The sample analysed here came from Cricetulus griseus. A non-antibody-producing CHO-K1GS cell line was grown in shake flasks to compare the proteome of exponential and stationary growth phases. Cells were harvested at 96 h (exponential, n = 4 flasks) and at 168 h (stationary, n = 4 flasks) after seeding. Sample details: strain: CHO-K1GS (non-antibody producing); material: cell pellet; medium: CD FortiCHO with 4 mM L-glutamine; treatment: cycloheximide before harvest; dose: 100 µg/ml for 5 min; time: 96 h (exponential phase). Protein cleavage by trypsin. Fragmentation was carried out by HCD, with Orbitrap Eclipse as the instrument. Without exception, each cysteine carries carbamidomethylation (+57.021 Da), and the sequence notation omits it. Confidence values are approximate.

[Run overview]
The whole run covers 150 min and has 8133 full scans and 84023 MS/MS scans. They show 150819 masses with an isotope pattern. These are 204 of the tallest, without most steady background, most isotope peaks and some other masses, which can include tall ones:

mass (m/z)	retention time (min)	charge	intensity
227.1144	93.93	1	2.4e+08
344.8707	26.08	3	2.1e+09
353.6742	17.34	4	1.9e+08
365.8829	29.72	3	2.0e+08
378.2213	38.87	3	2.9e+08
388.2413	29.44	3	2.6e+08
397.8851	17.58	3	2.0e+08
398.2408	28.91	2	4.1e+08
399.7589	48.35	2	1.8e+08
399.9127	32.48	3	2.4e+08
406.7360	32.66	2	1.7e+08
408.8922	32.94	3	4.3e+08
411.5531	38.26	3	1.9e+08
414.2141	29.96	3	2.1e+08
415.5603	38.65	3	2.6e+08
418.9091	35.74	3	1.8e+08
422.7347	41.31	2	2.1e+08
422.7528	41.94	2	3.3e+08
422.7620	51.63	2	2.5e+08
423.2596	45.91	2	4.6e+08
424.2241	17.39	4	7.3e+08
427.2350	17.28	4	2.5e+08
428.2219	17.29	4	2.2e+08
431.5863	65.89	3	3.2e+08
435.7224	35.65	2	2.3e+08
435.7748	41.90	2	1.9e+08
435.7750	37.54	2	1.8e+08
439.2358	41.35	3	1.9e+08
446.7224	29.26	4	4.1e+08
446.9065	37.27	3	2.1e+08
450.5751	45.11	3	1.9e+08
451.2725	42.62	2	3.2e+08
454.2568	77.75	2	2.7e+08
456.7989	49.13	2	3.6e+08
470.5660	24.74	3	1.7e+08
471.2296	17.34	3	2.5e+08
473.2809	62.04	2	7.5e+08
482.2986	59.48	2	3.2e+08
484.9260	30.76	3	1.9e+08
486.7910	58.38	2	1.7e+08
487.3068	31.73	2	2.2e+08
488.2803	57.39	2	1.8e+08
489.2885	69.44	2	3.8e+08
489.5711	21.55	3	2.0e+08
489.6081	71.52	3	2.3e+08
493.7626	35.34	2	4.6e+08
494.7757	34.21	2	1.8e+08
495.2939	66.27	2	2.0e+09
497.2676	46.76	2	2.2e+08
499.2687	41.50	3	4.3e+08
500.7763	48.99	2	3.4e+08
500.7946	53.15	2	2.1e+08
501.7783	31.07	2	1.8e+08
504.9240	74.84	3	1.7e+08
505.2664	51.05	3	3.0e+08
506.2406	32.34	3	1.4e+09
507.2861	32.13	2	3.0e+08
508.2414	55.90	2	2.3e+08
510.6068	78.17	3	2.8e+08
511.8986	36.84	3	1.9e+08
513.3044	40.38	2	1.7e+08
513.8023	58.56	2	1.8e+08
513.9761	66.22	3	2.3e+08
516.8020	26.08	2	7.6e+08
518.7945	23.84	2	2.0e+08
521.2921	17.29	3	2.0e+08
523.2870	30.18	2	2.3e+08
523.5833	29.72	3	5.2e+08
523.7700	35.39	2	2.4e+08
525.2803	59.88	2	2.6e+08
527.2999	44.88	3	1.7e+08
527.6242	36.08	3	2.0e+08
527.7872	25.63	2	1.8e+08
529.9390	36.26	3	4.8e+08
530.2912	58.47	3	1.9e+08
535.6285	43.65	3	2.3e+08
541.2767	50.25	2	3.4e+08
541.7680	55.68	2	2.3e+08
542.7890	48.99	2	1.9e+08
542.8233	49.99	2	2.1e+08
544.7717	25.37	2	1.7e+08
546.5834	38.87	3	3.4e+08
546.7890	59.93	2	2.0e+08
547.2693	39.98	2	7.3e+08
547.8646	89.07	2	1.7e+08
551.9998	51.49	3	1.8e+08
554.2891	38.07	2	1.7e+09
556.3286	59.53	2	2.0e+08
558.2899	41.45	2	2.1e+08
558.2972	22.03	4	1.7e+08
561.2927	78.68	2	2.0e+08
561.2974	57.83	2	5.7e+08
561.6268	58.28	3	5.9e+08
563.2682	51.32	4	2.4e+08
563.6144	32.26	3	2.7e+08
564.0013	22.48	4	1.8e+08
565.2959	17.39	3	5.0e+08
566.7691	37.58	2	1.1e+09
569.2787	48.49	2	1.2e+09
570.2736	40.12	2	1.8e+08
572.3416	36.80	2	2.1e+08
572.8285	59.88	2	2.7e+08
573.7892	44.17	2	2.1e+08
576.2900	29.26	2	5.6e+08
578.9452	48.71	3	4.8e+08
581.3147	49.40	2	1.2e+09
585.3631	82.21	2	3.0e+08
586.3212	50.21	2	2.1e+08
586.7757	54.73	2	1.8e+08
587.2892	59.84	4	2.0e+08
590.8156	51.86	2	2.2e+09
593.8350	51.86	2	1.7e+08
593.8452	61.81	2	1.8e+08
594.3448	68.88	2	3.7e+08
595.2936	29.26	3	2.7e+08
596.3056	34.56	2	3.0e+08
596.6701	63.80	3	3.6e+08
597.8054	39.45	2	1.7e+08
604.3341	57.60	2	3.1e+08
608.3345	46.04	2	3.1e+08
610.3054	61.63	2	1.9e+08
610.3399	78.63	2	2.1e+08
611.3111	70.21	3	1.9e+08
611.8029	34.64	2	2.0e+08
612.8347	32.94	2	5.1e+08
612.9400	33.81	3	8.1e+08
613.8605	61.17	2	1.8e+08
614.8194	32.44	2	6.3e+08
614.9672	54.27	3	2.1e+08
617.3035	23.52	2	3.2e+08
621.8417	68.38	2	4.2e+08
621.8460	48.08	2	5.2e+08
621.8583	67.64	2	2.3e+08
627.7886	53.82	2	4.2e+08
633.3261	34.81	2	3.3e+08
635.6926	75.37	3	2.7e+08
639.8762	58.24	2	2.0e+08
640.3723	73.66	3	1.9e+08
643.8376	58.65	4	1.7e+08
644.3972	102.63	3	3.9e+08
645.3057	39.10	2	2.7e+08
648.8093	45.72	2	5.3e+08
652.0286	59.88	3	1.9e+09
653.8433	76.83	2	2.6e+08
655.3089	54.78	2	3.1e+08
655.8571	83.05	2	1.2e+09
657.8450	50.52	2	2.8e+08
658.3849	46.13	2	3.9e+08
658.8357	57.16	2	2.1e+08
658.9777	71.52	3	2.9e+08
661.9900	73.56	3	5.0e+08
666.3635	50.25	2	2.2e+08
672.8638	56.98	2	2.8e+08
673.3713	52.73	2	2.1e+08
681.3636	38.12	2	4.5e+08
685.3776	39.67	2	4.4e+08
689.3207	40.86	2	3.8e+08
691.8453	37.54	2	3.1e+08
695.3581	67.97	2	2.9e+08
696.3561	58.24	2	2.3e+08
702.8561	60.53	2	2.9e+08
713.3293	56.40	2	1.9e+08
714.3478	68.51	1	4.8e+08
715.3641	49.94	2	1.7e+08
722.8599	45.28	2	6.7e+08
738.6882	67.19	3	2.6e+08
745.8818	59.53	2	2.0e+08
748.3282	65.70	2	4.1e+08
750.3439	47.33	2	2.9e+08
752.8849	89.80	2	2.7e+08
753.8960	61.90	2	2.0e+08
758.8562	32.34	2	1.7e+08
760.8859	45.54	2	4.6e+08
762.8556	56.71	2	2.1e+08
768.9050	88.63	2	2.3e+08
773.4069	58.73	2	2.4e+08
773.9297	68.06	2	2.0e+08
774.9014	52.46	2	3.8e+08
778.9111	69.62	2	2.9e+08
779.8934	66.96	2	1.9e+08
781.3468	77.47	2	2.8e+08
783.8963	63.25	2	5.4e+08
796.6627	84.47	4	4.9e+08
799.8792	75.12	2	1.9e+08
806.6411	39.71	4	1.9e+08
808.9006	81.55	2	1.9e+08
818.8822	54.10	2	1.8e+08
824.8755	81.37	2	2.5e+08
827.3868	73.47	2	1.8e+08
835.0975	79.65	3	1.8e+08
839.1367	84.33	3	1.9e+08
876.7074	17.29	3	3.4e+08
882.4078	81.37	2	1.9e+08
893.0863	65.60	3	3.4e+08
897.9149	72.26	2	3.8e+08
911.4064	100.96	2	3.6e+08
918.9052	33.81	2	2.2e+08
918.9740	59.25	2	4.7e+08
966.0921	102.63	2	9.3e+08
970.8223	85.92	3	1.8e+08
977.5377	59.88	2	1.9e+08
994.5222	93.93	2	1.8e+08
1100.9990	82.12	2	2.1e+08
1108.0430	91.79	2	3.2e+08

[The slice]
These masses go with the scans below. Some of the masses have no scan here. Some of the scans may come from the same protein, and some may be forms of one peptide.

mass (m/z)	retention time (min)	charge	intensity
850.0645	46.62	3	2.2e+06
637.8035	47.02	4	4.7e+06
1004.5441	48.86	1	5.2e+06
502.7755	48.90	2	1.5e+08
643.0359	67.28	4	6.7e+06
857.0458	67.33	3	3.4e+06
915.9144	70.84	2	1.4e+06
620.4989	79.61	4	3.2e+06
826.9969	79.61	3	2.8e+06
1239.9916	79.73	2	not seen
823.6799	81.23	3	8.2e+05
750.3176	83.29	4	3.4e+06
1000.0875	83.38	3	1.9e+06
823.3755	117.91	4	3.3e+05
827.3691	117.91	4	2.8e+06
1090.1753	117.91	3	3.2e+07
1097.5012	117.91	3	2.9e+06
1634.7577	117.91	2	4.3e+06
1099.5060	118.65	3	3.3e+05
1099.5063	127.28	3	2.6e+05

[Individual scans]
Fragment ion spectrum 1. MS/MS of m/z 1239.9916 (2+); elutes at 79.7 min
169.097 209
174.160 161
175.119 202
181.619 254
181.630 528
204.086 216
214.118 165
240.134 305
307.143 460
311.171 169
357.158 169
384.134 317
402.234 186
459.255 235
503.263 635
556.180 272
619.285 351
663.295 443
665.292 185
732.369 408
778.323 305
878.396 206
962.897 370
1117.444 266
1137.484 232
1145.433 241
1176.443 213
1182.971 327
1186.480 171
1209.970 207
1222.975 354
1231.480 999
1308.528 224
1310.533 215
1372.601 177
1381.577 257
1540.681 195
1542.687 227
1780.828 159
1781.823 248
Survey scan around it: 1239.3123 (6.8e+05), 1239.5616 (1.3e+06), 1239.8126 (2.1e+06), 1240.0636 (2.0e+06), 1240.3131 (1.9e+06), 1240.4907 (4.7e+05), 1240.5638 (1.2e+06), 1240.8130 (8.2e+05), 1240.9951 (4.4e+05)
Hits:
- DMHGDSEYNIMFGPDICGPGTK plus a calcium ion in place of two protons (+37.947 Da), site not determined (40%)
- anything else (60%)
Explained peaks:
- b3+, 384.134
- y4+, 402.234
- y5+, 459.255
- b5+, 556.180
- y6+, 619.285
- y7+, 732.369
- y11+, 1186.480
- precursor-NH3++, 1231.480

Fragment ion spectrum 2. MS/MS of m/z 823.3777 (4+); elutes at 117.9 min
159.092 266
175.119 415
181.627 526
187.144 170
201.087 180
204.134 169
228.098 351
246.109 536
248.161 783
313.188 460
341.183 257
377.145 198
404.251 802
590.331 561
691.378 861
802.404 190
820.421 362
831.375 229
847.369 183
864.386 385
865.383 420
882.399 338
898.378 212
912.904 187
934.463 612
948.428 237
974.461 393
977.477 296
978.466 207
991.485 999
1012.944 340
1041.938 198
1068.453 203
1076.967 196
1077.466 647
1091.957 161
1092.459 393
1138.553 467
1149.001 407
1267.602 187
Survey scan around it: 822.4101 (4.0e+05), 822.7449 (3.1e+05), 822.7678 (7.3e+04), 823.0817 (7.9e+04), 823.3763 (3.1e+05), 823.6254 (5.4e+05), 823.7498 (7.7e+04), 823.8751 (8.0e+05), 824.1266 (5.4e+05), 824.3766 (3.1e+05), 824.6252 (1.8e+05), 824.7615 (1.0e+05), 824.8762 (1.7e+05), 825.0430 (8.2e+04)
Hits:
- SGTIFDNFLITNDEAYAEEFGNETWGVTK + a sodium ion in place of a proton (+21.982 Da) (site open) (40%)
- anything else (60%)
Explained peaks:
- Imm-W, 159.092
- internal-AE, 201.087
- b3-H2O+, 228.098
- b3+, 246.109
- y2+, 248.161
- b4-H2O+, 341.183
- internal-FDN, 377.145
- y4+, 404.251
- y5+, 590.331
- y6+, 691.378
- y7-H2O+, 802.404
- y7+, 820.421
- b8-H2O+, 864.386
- b8-H2O+ M+1, 865.383
- b8+, 882.399
- y8+, 934.463
- y9-NH3+, 974.461
- b9-H2O+, 977.477
- b9-NH3+, 978.466
- y9+, 991.485
- y19++, 1091.957
- y19++ M+1, 1092.459
- y10+, 1138.553
- y11+, 1267.602

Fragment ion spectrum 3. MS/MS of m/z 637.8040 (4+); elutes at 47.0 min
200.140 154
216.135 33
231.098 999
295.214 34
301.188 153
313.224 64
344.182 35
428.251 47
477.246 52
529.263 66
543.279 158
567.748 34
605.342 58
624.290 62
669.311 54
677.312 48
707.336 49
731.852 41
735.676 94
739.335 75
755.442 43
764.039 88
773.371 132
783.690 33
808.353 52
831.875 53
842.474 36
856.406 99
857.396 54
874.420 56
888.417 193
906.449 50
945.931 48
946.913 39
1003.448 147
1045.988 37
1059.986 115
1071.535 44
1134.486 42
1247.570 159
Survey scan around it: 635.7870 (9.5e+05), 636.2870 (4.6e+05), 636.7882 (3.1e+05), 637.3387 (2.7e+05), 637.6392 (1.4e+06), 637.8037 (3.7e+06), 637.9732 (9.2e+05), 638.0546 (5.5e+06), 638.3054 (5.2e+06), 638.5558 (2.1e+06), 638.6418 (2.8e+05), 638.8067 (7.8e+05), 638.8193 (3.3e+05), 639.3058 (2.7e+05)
Hits:
- AKIDDPTDSKPEDWDKPEHIPD (90%)
Explained peaks:
- b2+, 200.140
- internal-SK, 216.135
- y2+, 231.098
- b3-H2O+, 295.214
- b3+, 313.224
- y3+, 344.182
- b4+, 428.251
- internal-PEHI, 477.246
- internal-PTDSK, 529.263
- b5+, 543.279
- y17+++, 669.311
- y6+, 707.336
- b19+++, 735.676
- y12++, 739.335
- b20+++, 773.371
- y20+++, 783.690
- b8+, 856.406
- y16-H2O++, 945.931
- b10+, 1071.535

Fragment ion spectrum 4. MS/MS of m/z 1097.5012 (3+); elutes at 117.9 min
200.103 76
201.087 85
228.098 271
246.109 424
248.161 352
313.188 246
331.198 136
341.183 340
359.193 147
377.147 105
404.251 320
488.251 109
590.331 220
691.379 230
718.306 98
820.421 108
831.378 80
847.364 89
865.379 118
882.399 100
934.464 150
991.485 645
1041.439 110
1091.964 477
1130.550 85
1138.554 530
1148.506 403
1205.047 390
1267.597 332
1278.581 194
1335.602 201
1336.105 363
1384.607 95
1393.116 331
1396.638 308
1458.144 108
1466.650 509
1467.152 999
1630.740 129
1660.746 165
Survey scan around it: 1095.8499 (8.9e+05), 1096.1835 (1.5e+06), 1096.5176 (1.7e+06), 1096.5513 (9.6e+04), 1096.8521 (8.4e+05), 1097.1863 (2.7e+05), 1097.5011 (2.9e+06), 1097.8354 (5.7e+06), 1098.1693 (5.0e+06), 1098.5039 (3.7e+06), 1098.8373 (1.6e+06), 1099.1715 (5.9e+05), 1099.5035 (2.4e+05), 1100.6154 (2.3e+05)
Hits:
- SGTIFDNFLITNDEAYAEEFGNETWGVTK plus a sodium ion in place of a proton (+21.982 Da), site not determined (90%)
Explained peaks:
- internal-EA, 201.087
- b3-H2O+, 228.098
- b3+, 246.109
- y2+, 248.161
- a4+, 331.198
- b4-H2O+, 341.183
- b4+, 359.193
- internal-FDN, 377.147
- y4+, 404.251
- b5-H2O+, 488.251
- y5+, 590.331
- y6+, 691.379
- b7-NH3+, 718.306
- y7+, 820.421
- b8-NH3+, 865.379
- b8+, 882.399
- y8+, 934.464
- y9+, 991.485
- y18++, 1041.439
- y19++, 1091.964
- y10+, 1138.554
- y20++, 1148.506
- y21++, 1205.047
- y11+, 1267.597
- y22++, 1278.581
- y23++, 1335.602
- y23++ M+1, 1336.105
- y24-NH3++, 1384.607
- y24++, 1393.116
- y12+, 1396.638
- y25-NH3++, 1458.144
- y25++, 1466.650
- y25++ M+1, 1467.152
- y14+, 1630.740
- b15+, 1660.746

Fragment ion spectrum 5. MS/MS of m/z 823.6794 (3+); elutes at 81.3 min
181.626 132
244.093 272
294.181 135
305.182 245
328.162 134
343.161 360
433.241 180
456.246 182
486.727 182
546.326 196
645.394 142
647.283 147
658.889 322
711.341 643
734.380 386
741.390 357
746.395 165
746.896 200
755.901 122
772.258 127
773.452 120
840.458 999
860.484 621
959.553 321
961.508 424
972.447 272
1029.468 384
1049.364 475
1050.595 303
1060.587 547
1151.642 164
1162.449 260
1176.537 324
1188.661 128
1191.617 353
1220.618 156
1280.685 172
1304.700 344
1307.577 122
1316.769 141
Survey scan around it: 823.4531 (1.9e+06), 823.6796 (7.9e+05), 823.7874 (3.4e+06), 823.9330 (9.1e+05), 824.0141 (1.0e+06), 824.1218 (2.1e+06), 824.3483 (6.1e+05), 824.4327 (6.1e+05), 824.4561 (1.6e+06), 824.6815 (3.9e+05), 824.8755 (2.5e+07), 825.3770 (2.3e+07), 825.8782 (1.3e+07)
Hits:
- DMHGDSEYNIMFGPDICGPGT[Formyl]K (30%)
- anything else (70%)
Explained peaks:
- y9++, 486.727
- y6+, 647.283
- b7+, 772.258
- y9+, 972.447
- y10+, 1029.468
- b9+, 1049.364
- b10+, 1162.449
- y11+, 1176.537
- y12+, 1307.577

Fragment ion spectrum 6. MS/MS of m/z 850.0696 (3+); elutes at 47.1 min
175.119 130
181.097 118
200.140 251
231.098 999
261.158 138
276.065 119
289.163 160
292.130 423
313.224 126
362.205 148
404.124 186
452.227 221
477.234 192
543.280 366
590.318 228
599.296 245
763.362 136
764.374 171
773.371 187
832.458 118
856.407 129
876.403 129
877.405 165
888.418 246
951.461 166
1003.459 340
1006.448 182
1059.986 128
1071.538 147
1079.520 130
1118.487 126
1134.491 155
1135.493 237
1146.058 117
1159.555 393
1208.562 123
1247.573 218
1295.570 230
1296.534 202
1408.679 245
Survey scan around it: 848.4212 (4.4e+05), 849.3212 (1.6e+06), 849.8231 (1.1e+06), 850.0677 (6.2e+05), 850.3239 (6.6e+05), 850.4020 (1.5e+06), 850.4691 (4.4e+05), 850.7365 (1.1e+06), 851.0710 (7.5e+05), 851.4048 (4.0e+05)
The same neutral mass as scan 3, in a different charge state and at about the same time. The peaks in common include that scan's b2+, b3+, b5+, b8+, b10+ and y2+.
Hits:
- AKIDDPTDSKPEDWDKPEHIPD (85%)
- anything else (15%)
Explained peaks:
- b2+, 200.140
- y2+, 231.098
- b3+, 313.224
- b5+, 543.280
- b8+, 856.407
- y17++, 1003.459
- b10+, 1071.538
- y19++, 1118.487
- b20++, 1159.555

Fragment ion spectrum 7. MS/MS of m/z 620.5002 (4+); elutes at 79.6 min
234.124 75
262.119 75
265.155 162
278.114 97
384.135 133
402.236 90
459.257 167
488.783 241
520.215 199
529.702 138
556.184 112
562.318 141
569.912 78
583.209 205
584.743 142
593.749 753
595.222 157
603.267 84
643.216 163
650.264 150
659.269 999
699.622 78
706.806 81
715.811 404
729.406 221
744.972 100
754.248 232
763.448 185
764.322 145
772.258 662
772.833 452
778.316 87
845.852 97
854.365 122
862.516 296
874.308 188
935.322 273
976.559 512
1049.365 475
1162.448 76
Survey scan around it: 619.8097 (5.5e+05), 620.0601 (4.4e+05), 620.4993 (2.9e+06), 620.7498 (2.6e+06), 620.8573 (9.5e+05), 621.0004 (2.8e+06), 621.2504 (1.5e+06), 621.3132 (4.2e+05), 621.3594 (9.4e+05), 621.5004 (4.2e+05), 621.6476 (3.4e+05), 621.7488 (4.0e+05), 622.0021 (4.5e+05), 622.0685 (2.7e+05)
Hits:
- DMHGDSEYNIMFGPDICGPGTK plus a calcium ion in place of two protons (+37.947 Da), site not determined (90%)
Explained peaks:
- internal-YN, 278.114
- b3+, 384.135
- y4+, 402.236
- y5+, 459.257
- y10++, 520.215
- b5+, 556.184
- y11-H2O++, 584.743
- y11++, 593.749
- b6+, 643.216
- y12-H2O++, 650.264
- y12++, 659.269
- y13-H2O++, 706.806
- y13++, 715.811
- y20+++, 744.972
- b7-H2O+, 754.248
- y14-NH3++, 764.322
- b7+, 772.258
- y14++, 772.833
- y15-NH3++, 845.852
- y15++, 854.365
- b15++, 874.308
- b8+, 935.322
- b9+, 1049.365
- b10+, 1162.448

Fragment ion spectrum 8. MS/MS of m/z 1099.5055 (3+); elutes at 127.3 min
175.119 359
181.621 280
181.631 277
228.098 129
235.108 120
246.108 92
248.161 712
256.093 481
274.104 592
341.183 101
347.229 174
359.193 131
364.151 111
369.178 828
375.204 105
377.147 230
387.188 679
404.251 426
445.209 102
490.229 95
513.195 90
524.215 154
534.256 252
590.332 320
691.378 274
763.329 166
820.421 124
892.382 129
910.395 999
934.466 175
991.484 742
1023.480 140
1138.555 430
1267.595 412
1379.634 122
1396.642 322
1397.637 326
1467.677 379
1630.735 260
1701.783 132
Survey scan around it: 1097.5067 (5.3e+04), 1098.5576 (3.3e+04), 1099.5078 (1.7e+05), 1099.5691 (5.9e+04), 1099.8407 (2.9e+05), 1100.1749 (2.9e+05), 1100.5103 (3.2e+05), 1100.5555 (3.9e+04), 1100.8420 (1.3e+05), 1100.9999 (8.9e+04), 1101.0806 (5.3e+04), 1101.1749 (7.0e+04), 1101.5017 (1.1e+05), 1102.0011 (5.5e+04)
Against scan 4, this peptide measures about 6.01 Da heavier. Recurring here: that scan's y6+, y7+, y8+, y9+, y10+, y11+, y12+ and y14+.
Hits:
- [Formyl]-SGTIFDNFLITNDEAYAEEFGNETWGVTK (70%)
- S[Formyl]GTIFDNFLITNDEAYAEEFGNETWGVTK (10%)
- SGT[Formyl]IFDNFLITNDEAYAEEFGNETWGVTK (5%)
These differ only in where the modification sits.
Explained peaks for the leading candidate:
- internal-AY, 235.108
- a3+, 246.108
- y2+, 248.161
- b3-H2O+, 256.093
- b3+, 274.104
- y3+, 347.229
- a4+, 359.193
- internal-EAY, 364.151
- b4-H2O+, 369.178
- internal-NFL, 375.204
- internal-FDN, 377.147
- b4+, 387.188
- y4+, 404.251
- internal-IFDN, 490.229
- internal-FDNF, 524.215
- b5+, 534.256
- y5+, 590.332
- y6+, 691.378
- b7+, 763.329
- y7+, 820.421
- b8-H2O+, 892.382
- b8+, 910.395
- y8+, 934.466
- y9+, 991.484
- b9+, 1023.480
- y10+, 1138.555
- y11+, 1267.595
- y12+, 1396.642
- y12+ M+1, 1397.637
- y13+, 1467.677
- y14+, 1630.735
- y15+, 1701.783

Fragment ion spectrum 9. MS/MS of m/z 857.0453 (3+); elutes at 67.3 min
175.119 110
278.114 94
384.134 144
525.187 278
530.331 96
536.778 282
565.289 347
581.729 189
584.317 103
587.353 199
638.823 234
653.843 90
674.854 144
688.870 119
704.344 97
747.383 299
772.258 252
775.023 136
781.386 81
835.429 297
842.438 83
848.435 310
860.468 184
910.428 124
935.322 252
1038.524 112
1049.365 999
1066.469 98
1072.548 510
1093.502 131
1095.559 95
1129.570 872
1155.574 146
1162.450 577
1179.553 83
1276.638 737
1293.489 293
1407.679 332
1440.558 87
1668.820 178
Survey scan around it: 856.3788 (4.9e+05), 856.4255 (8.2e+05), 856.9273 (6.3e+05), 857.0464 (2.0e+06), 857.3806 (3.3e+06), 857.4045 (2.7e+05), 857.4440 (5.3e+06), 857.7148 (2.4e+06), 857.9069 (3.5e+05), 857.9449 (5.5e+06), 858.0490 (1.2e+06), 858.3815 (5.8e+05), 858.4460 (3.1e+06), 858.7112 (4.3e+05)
Against scan 7, this peptide measures about 90.14 Da heavier. The peaks in common include scan 7's b3+, b7+, b8+, b9+ and b10+. Moved by the same mass, divided by the ion's charge: scan 7's y10++ to 565.289 (y11++ here), y11++ to 638.823 (y12++ here), y12++ to 704.344 (y13++ here), y20+++ to 775.023 (y21+++ here).
Hits:
- DMHGDSEYNIMFGPDICGPGTKK (99%)
Explained peaks:
- internal-YN, 278.114
- b3+, 384.134
- b9++, 525.187
- y5+, 530.331
- y10++, 536.778
- y11++, 565.289
- b10++, 581.729
- y6+, 587.353
- y12++, 638.823
- y13++, 704.344
- y7+, 747.383
- b7+, 772.258
- y21+++, 775.023
- y8+, 860.468
- b8+, 935.322
- b9+, 1049.365
- y10+, 1072.548
- y20++, 1093.502
- y11+, 1129.570
- b10+, 1162.450
- y12+, 1276.638
- b11+, 1293.489
- y13+, 1407.679
- b12+, 1440.558

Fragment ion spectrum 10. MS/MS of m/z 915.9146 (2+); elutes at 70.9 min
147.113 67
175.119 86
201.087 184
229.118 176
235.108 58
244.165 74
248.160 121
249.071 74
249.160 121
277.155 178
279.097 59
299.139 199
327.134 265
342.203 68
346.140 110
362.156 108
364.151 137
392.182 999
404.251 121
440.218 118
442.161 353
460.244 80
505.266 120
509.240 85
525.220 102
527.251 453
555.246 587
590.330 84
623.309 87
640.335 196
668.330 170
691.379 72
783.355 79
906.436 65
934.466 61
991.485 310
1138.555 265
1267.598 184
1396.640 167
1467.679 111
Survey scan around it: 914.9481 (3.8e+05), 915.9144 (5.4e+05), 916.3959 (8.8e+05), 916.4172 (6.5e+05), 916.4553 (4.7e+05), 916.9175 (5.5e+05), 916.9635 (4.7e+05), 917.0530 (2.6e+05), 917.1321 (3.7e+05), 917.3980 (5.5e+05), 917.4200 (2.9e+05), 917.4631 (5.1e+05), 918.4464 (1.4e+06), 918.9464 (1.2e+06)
Relative to scan 4, the neutral mass is about 1459.67 Da lighter. Shared peaks include that scan's y4+, y5+, y6+, y8+, y9+, y10+, y11+ and y12+.
Hits:
- EAYAEEFGNETWGVTK (99%)
Explained peaks:
- y1+, 147.113
- b2+, 201.087
- y2+, 248.160
- b3-H2O+, 346.140
- b3+, 364.151
- y4+, 404.251
- y5+, 590.330
- y6+, 691.379
- y8+, 934.466
- y9+, 991.485
- y10+, 1138.555
- y11+, 1267.598
- y12+, 1396.640
- y13+, 1467.679

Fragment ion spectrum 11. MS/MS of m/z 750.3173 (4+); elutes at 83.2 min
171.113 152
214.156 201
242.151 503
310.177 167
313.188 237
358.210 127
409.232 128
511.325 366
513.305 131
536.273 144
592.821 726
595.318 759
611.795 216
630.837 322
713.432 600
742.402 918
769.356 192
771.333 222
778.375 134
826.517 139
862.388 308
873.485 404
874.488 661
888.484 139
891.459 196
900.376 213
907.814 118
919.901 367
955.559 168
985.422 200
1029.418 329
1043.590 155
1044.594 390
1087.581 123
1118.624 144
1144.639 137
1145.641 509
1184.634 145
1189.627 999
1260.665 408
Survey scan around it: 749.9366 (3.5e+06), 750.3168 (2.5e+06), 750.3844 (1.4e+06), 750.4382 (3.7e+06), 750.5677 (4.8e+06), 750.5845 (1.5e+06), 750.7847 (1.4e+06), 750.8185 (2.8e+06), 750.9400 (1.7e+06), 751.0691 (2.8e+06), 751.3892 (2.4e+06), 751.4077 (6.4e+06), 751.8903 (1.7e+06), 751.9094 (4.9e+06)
Hits:
- KPEDWDEEMDGEWEPPVIQNPEYK plus a calcium ion in place of two protons (+37.947 Da), site not determined (90%)
Explained peaks:
- y2+, 310.177
- y4+, 536.273
- y10++, 592.821
- y12++, 769.356
- b6+, 771.333
- y6+, 778.375
- y14++, 862.388
- y7+, 891.459
- b7+, 900.376
- b14++, 907.814
- y15++, 919.901
- y16++, 985.422
- b8+, 1029.418
- y9+, 1087.581
- y10+, 1184.634

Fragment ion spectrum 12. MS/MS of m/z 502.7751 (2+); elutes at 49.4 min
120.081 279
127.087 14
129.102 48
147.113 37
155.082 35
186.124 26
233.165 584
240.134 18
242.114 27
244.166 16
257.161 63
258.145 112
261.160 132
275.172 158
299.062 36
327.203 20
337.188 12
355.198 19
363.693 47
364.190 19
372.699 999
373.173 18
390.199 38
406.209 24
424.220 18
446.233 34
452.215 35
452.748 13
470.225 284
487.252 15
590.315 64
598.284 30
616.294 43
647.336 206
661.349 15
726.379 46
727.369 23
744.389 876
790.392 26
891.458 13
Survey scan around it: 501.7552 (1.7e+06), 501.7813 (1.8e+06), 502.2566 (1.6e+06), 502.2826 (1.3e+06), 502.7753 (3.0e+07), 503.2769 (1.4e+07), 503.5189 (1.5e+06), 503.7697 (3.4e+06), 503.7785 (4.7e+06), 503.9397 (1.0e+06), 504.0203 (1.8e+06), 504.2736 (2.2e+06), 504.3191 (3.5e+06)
Hits:
- LFPGSLDQK (99%)
Explained peaks:
- Imm-F, 120.081
- internal-PG-CO, 127.087
- y1-H2O+, 129.102
- y1+, 147.113
- internal-PG, 155.082
- a2+, 233.165
- internal-PGS, 242.114
- y2-H2O+, 257.161
- y2-NH3+, 258.145
- b2+, 261.160
- y2+, 275.172
- internal-PGSL, 355.198
- y7-H2O++, 363.693
- y7++, 372.699
- y3-NH3+, 373.173
- y3+, 390.199
- y8++, 446.233
- internal-PGSLD, 470.225
- y5+, 590.315
- internal-PGSLDQ, 598.284
- y6+, 647.336
- y7-H2O+, 726.379
- y7-NH3+, 727.369
- y7+, 744.389
- y8+, 891.458

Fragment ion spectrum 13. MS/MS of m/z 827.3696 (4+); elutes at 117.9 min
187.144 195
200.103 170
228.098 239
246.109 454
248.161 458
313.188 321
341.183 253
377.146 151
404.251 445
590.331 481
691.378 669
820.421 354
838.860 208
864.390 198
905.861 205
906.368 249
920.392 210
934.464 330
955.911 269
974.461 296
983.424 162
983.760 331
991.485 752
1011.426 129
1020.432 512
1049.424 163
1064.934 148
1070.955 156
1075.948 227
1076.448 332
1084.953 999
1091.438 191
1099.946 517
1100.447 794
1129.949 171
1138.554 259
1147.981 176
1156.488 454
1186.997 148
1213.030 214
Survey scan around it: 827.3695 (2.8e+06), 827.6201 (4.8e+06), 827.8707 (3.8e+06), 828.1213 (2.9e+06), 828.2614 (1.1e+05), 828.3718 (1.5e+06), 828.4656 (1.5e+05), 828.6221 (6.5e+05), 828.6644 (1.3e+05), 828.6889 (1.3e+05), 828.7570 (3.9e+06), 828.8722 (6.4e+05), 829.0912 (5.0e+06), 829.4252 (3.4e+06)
Hits:
- SGTIFDNFLITNDEAYAEEFGNETWGVTK, carrying a calcium ion in place of two protons (+37.947 Da) at an undetermined site (40%)
- anything else (60%)
Explained peaks:
- b3-H2O+, 228.098
- b3+, 246.109
- y2+, 248.161
- b4-H2O+, 341.183
- internal-FDN, 377.146
- y4+, 404.251
- y5+, 590.331
- y6+, 691.378
- y7+, 820.421
- b8-H2O+, 864.390
- y8+, 934.464
- y9-NH3+, 974.461
- y9+, 991.485
- y18++, 1049.424
- y19-NH3++, 1091.438
- y19++, 1099.946
- y19++ M+1, 1100.447
- y10+, 1138.554
- y20-NH3++, 1147.981
- y20++, 1156.488
- y21++, 1213.030

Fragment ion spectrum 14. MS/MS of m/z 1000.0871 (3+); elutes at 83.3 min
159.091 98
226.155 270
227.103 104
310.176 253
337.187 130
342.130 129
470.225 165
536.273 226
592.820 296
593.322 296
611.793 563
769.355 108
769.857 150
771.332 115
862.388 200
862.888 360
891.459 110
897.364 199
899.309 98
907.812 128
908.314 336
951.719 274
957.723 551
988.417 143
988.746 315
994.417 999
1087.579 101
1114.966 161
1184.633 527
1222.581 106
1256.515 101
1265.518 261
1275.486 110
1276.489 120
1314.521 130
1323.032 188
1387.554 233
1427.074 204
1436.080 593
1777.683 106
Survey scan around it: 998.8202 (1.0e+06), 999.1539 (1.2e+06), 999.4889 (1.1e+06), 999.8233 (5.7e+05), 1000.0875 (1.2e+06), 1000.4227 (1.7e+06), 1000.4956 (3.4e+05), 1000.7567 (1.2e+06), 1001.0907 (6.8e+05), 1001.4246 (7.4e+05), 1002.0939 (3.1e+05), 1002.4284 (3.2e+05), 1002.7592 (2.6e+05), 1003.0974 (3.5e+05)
Hits:
- KPEDWDEEMDGEWEPPVIQNPEYK with a calcium ion in place of two protons (+37.947 Da) (unlocalised) (40%)
- anything else (60%)
Explained peaks:
- Imm-W, 159.091
- b2+, 226.155
- b4-NH3++, 227.103
- y2+, 310.176
- b3-H2O+, 337.187
- internal-PED, 342.130
- b4+, 470.225
- y4+, 536.273
- y10++, 592.820
- y10++ M+1, 593.322
- y12++, 769.355
- y12++ M+1, 769.857
- b6+, 771.332
- y14++, 862.388
- y14++ M+1, 862.888
- y7+, 891.459
- b14++, 907.812
- precursor-NH3+++, 994.417
- y9+, 1087.579
- y10+, 1184.633
- y20-NH3++, 1256.515
- b10+, 1275.486
- b10+ M+1, 1276.489
- y23-NH3++, 1427.074

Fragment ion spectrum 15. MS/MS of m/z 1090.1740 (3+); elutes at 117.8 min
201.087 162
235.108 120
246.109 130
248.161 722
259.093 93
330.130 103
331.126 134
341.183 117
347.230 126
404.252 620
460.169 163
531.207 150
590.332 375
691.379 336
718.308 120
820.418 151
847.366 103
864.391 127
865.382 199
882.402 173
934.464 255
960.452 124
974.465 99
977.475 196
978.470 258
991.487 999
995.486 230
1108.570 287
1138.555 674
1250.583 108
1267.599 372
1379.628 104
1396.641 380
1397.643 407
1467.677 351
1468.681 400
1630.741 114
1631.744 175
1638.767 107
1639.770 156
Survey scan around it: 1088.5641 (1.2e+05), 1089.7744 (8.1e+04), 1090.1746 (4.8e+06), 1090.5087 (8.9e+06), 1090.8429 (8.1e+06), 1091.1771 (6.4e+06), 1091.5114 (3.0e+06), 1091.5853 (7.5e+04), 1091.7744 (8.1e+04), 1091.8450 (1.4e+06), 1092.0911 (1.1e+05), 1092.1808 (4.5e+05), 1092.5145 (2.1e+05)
Against scan 4, the neutral mass is about 21.98 Da lighter. Recurring here: that scan's y6+, y7+, y8+, y9+, y10+, y11+, y12+ and y14+. Moved by the same mass: that scan's b15+ to 1638.767.
Hits:
- SGTIFDNFLITNDEAYAEEFGNETWGVTK (99%)
Explained peaks:
- internal-EA, 201.087
- internal-AY, 235.108
- b3+, 246.109
- y2+, 248.161
- internal-EE, 259.093
- internal-AEE, 330.130
- internal-TND, 331.126
- b4-H2O+, 341.183
- y3+, 347.230
- y4+, 404.252
- internal-TNDE, 460.169
- y5+, 590.332
- y6+, 691.379
- b7-NH3+, 718.308
- y7+, 820.418
- b8-H2O+, 864.391
- b8-NH3+, 865.382
- b8+, 882.402
- y8+, 934.464
- y9-NH3+, 974.465
- b9-H2O+, 977.475
- y9+, 991.487
- b9+, 995.486
- b10+, 1108.570
- y10+, 1138.555
- y11-NH3+, 1250.583
- y11+, 1267.599
- y12+, 1396.641
- y12+ M+1, 1397.643
- y13+, 1467.677
- y13+ M+1, 1468.681
- y14+, 1630.741
- y14+ M+1, 1631.744
- b15+, 1638.767
- b15+ M+1, 1639.770

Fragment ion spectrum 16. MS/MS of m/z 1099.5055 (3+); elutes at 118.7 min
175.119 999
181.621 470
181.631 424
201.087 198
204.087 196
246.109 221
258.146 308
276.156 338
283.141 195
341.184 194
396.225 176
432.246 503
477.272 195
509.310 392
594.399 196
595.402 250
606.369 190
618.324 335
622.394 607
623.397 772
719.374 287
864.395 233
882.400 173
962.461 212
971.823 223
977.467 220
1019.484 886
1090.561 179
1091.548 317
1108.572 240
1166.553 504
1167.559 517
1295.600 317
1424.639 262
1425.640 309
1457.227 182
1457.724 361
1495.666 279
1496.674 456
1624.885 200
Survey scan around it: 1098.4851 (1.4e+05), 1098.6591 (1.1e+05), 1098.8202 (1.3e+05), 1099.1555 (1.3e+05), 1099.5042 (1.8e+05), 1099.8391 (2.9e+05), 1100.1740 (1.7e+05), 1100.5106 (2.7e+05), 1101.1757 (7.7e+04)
Hits:
- SGTIFDNFLITNDEAYAEEFGNETWGVT[Formyl]K (40%)
- anything else (60%)
Explained peaks:
- internal-EA, 201.087
- b3+, 246.109
- y2-H2O+, 258.146
- y2+, 276.156
- b4-H2O+, 341.184
- y4+, 432.246
- y5+, 618.324
- y6+, 719.374
- b8-H2O+, 864.395
- b8+, 882.400
- y8+, 962.461
- b9-H2O+, 977.467
- y9+, 1019.484
- b10-H2O+, 1090.561
- b10-NH3+, 1091.548
- b10+, 1108.572
- y10+, 1166.553
- y10+ M+1, 1167.559
- y11+, 1295.600
- y12+, 1424.639
- y12+ M+1, 1425.640
- y13+, 1495.666
- y13+ M+1, 1496.674

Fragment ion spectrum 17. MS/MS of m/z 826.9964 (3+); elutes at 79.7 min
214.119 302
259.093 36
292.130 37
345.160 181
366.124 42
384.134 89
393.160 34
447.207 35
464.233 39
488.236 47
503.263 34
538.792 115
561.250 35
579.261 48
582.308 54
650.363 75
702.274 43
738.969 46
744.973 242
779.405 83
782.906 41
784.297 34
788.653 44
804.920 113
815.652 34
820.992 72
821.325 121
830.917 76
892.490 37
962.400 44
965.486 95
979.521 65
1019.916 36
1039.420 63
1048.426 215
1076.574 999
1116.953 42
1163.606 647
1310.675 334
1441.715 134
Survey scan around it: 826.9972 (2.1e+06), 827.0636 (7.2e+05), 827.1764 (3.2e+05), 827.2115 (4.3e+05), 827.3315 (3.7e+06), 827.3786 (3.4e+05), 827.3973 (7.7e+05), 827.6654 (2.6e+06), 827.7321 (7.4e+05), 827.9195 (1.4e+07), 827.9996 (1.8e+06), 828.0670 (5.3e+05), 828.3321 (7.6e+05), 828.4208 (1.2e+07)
Hits:
- DMHGDSEYNIMFGPDICGPGTK and a calcium ion in place of two protons (+37.947 Da), position not fixed by the fragments (40%)
- anything else (60%)
Explained peaks:
- b3-H2O+, 366.124
- b3+, 384.134
- y20+++, 744.973
- y21+++, 788.653
- precursor-H2O+++, 820.992
- precursor-NH3+++, 821.325
- y17++, 962.400
- y18++, 1019.916
- y10+, 1039.420
- y19++, 1048.426
- y20++, 1116.953

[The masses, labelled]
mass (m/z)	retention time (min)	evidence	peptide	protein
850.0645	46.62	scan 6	AKIDDPTDSKPEDWDKPEHIPD	CALR
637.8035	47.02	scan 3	AKIDDPTDSKPEDWDKPEHIPD	CALR
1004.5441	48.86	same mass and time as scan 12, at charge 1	LFPGSLDQK	CALR
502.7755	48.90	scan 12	LFPGSLDQK	CALR
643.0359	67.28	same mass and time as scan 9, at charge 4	DMHGDSEYNIMFGPDICGPGTKK	CALR
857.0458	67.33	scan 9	DMHGDSEYNIMFGPDICGPGTKK	CALR
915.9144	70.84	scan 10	EAYAEEFGNETWGVTK	CALR
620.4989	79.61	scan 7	DMHGDSEYNIMFGPDICGPGTK and a calcium ion in place of two protons (+37.947 Da), position not fixed by the fragments	CALR
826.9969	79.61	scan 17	DMHGDSEYNIMFGPDICGPGTK, carrying a calcium ion in place of two protons (+37.947 Da) at an undetermined site (only a guess)	CALR, if the peptide is right
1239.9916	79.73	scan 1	DMHGDSEYNIMFGPDICGPGTK, carrying a calcium ion in place of two protons (+37.947 Da) at an undetermined site (only a guess)	CALR, if the peptide is right
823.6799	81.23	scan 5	DMHGDSEYNIMFGPDICGPGT[Formyl]K (only a guess)	CALR, if the peptide is right
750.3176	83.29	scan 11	KPEDWDEEMDGEWEPPVIQNPEYK, carrying a calcium ion in place of two protons (+37.947 Da) at an undetermined site	CALR
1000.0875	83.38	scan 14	KPEDWDEEMDGEWEPPVIQNPEYK + a calcium ion in place of two protons (+37.947 Da) (site open) (only a guess)	CALR, if the peptide is right
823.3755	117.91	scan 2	SGTIFDNFLITNDEAYAEEFGNETWGVTK with a sodium ion in place of a proton (+21.982 Da) (unlocalised) (only a guess)	CALR, if the peptide is right
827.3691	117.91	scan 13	SGTIFDNFLITNDEAYAEEFGNETWGVTK, carrying a calcium ion in place of two protons (+37.947 Da) at an undetermined site (only a guess)	CALR, if the peptide is right
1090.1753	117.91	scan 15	SGTIFDNFLITNDEAYAEEFGNETWGVTK	CALR
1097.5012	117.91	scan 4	SGTIFDNFLITNDEAYAEEFGNETWGVTK with a sodium ion in place of a proton (+21.982 Da) (unlocalised)	CALR
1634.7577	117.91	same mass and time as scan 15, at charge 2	SGTIFDNFLITNDEAYAEEFGNETWGVTK	CALR
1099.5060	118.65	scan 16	SGTIFDNFLITNDEAYAEEFGNETWGVT[Formyl]K (only a guess)	CALR, if the peptide is right
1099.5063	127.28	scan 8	[Formyl]-SGTIFDNFLITNDEAYAEEFGNETWGVTK (site uncertain)	CALR

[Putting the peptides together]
- Scans 3, 4, 6, 7, 8, 9, 10, 11, 12 and 15: 7 peptides of Calreticulin (CALR, Q8K3H7). These scans cover residues 112-143, 223-244, 249-272 and 323-351 of its 417 residues. Scans 1, 2, 5, 13, 14, 16 and 17 may belong here too.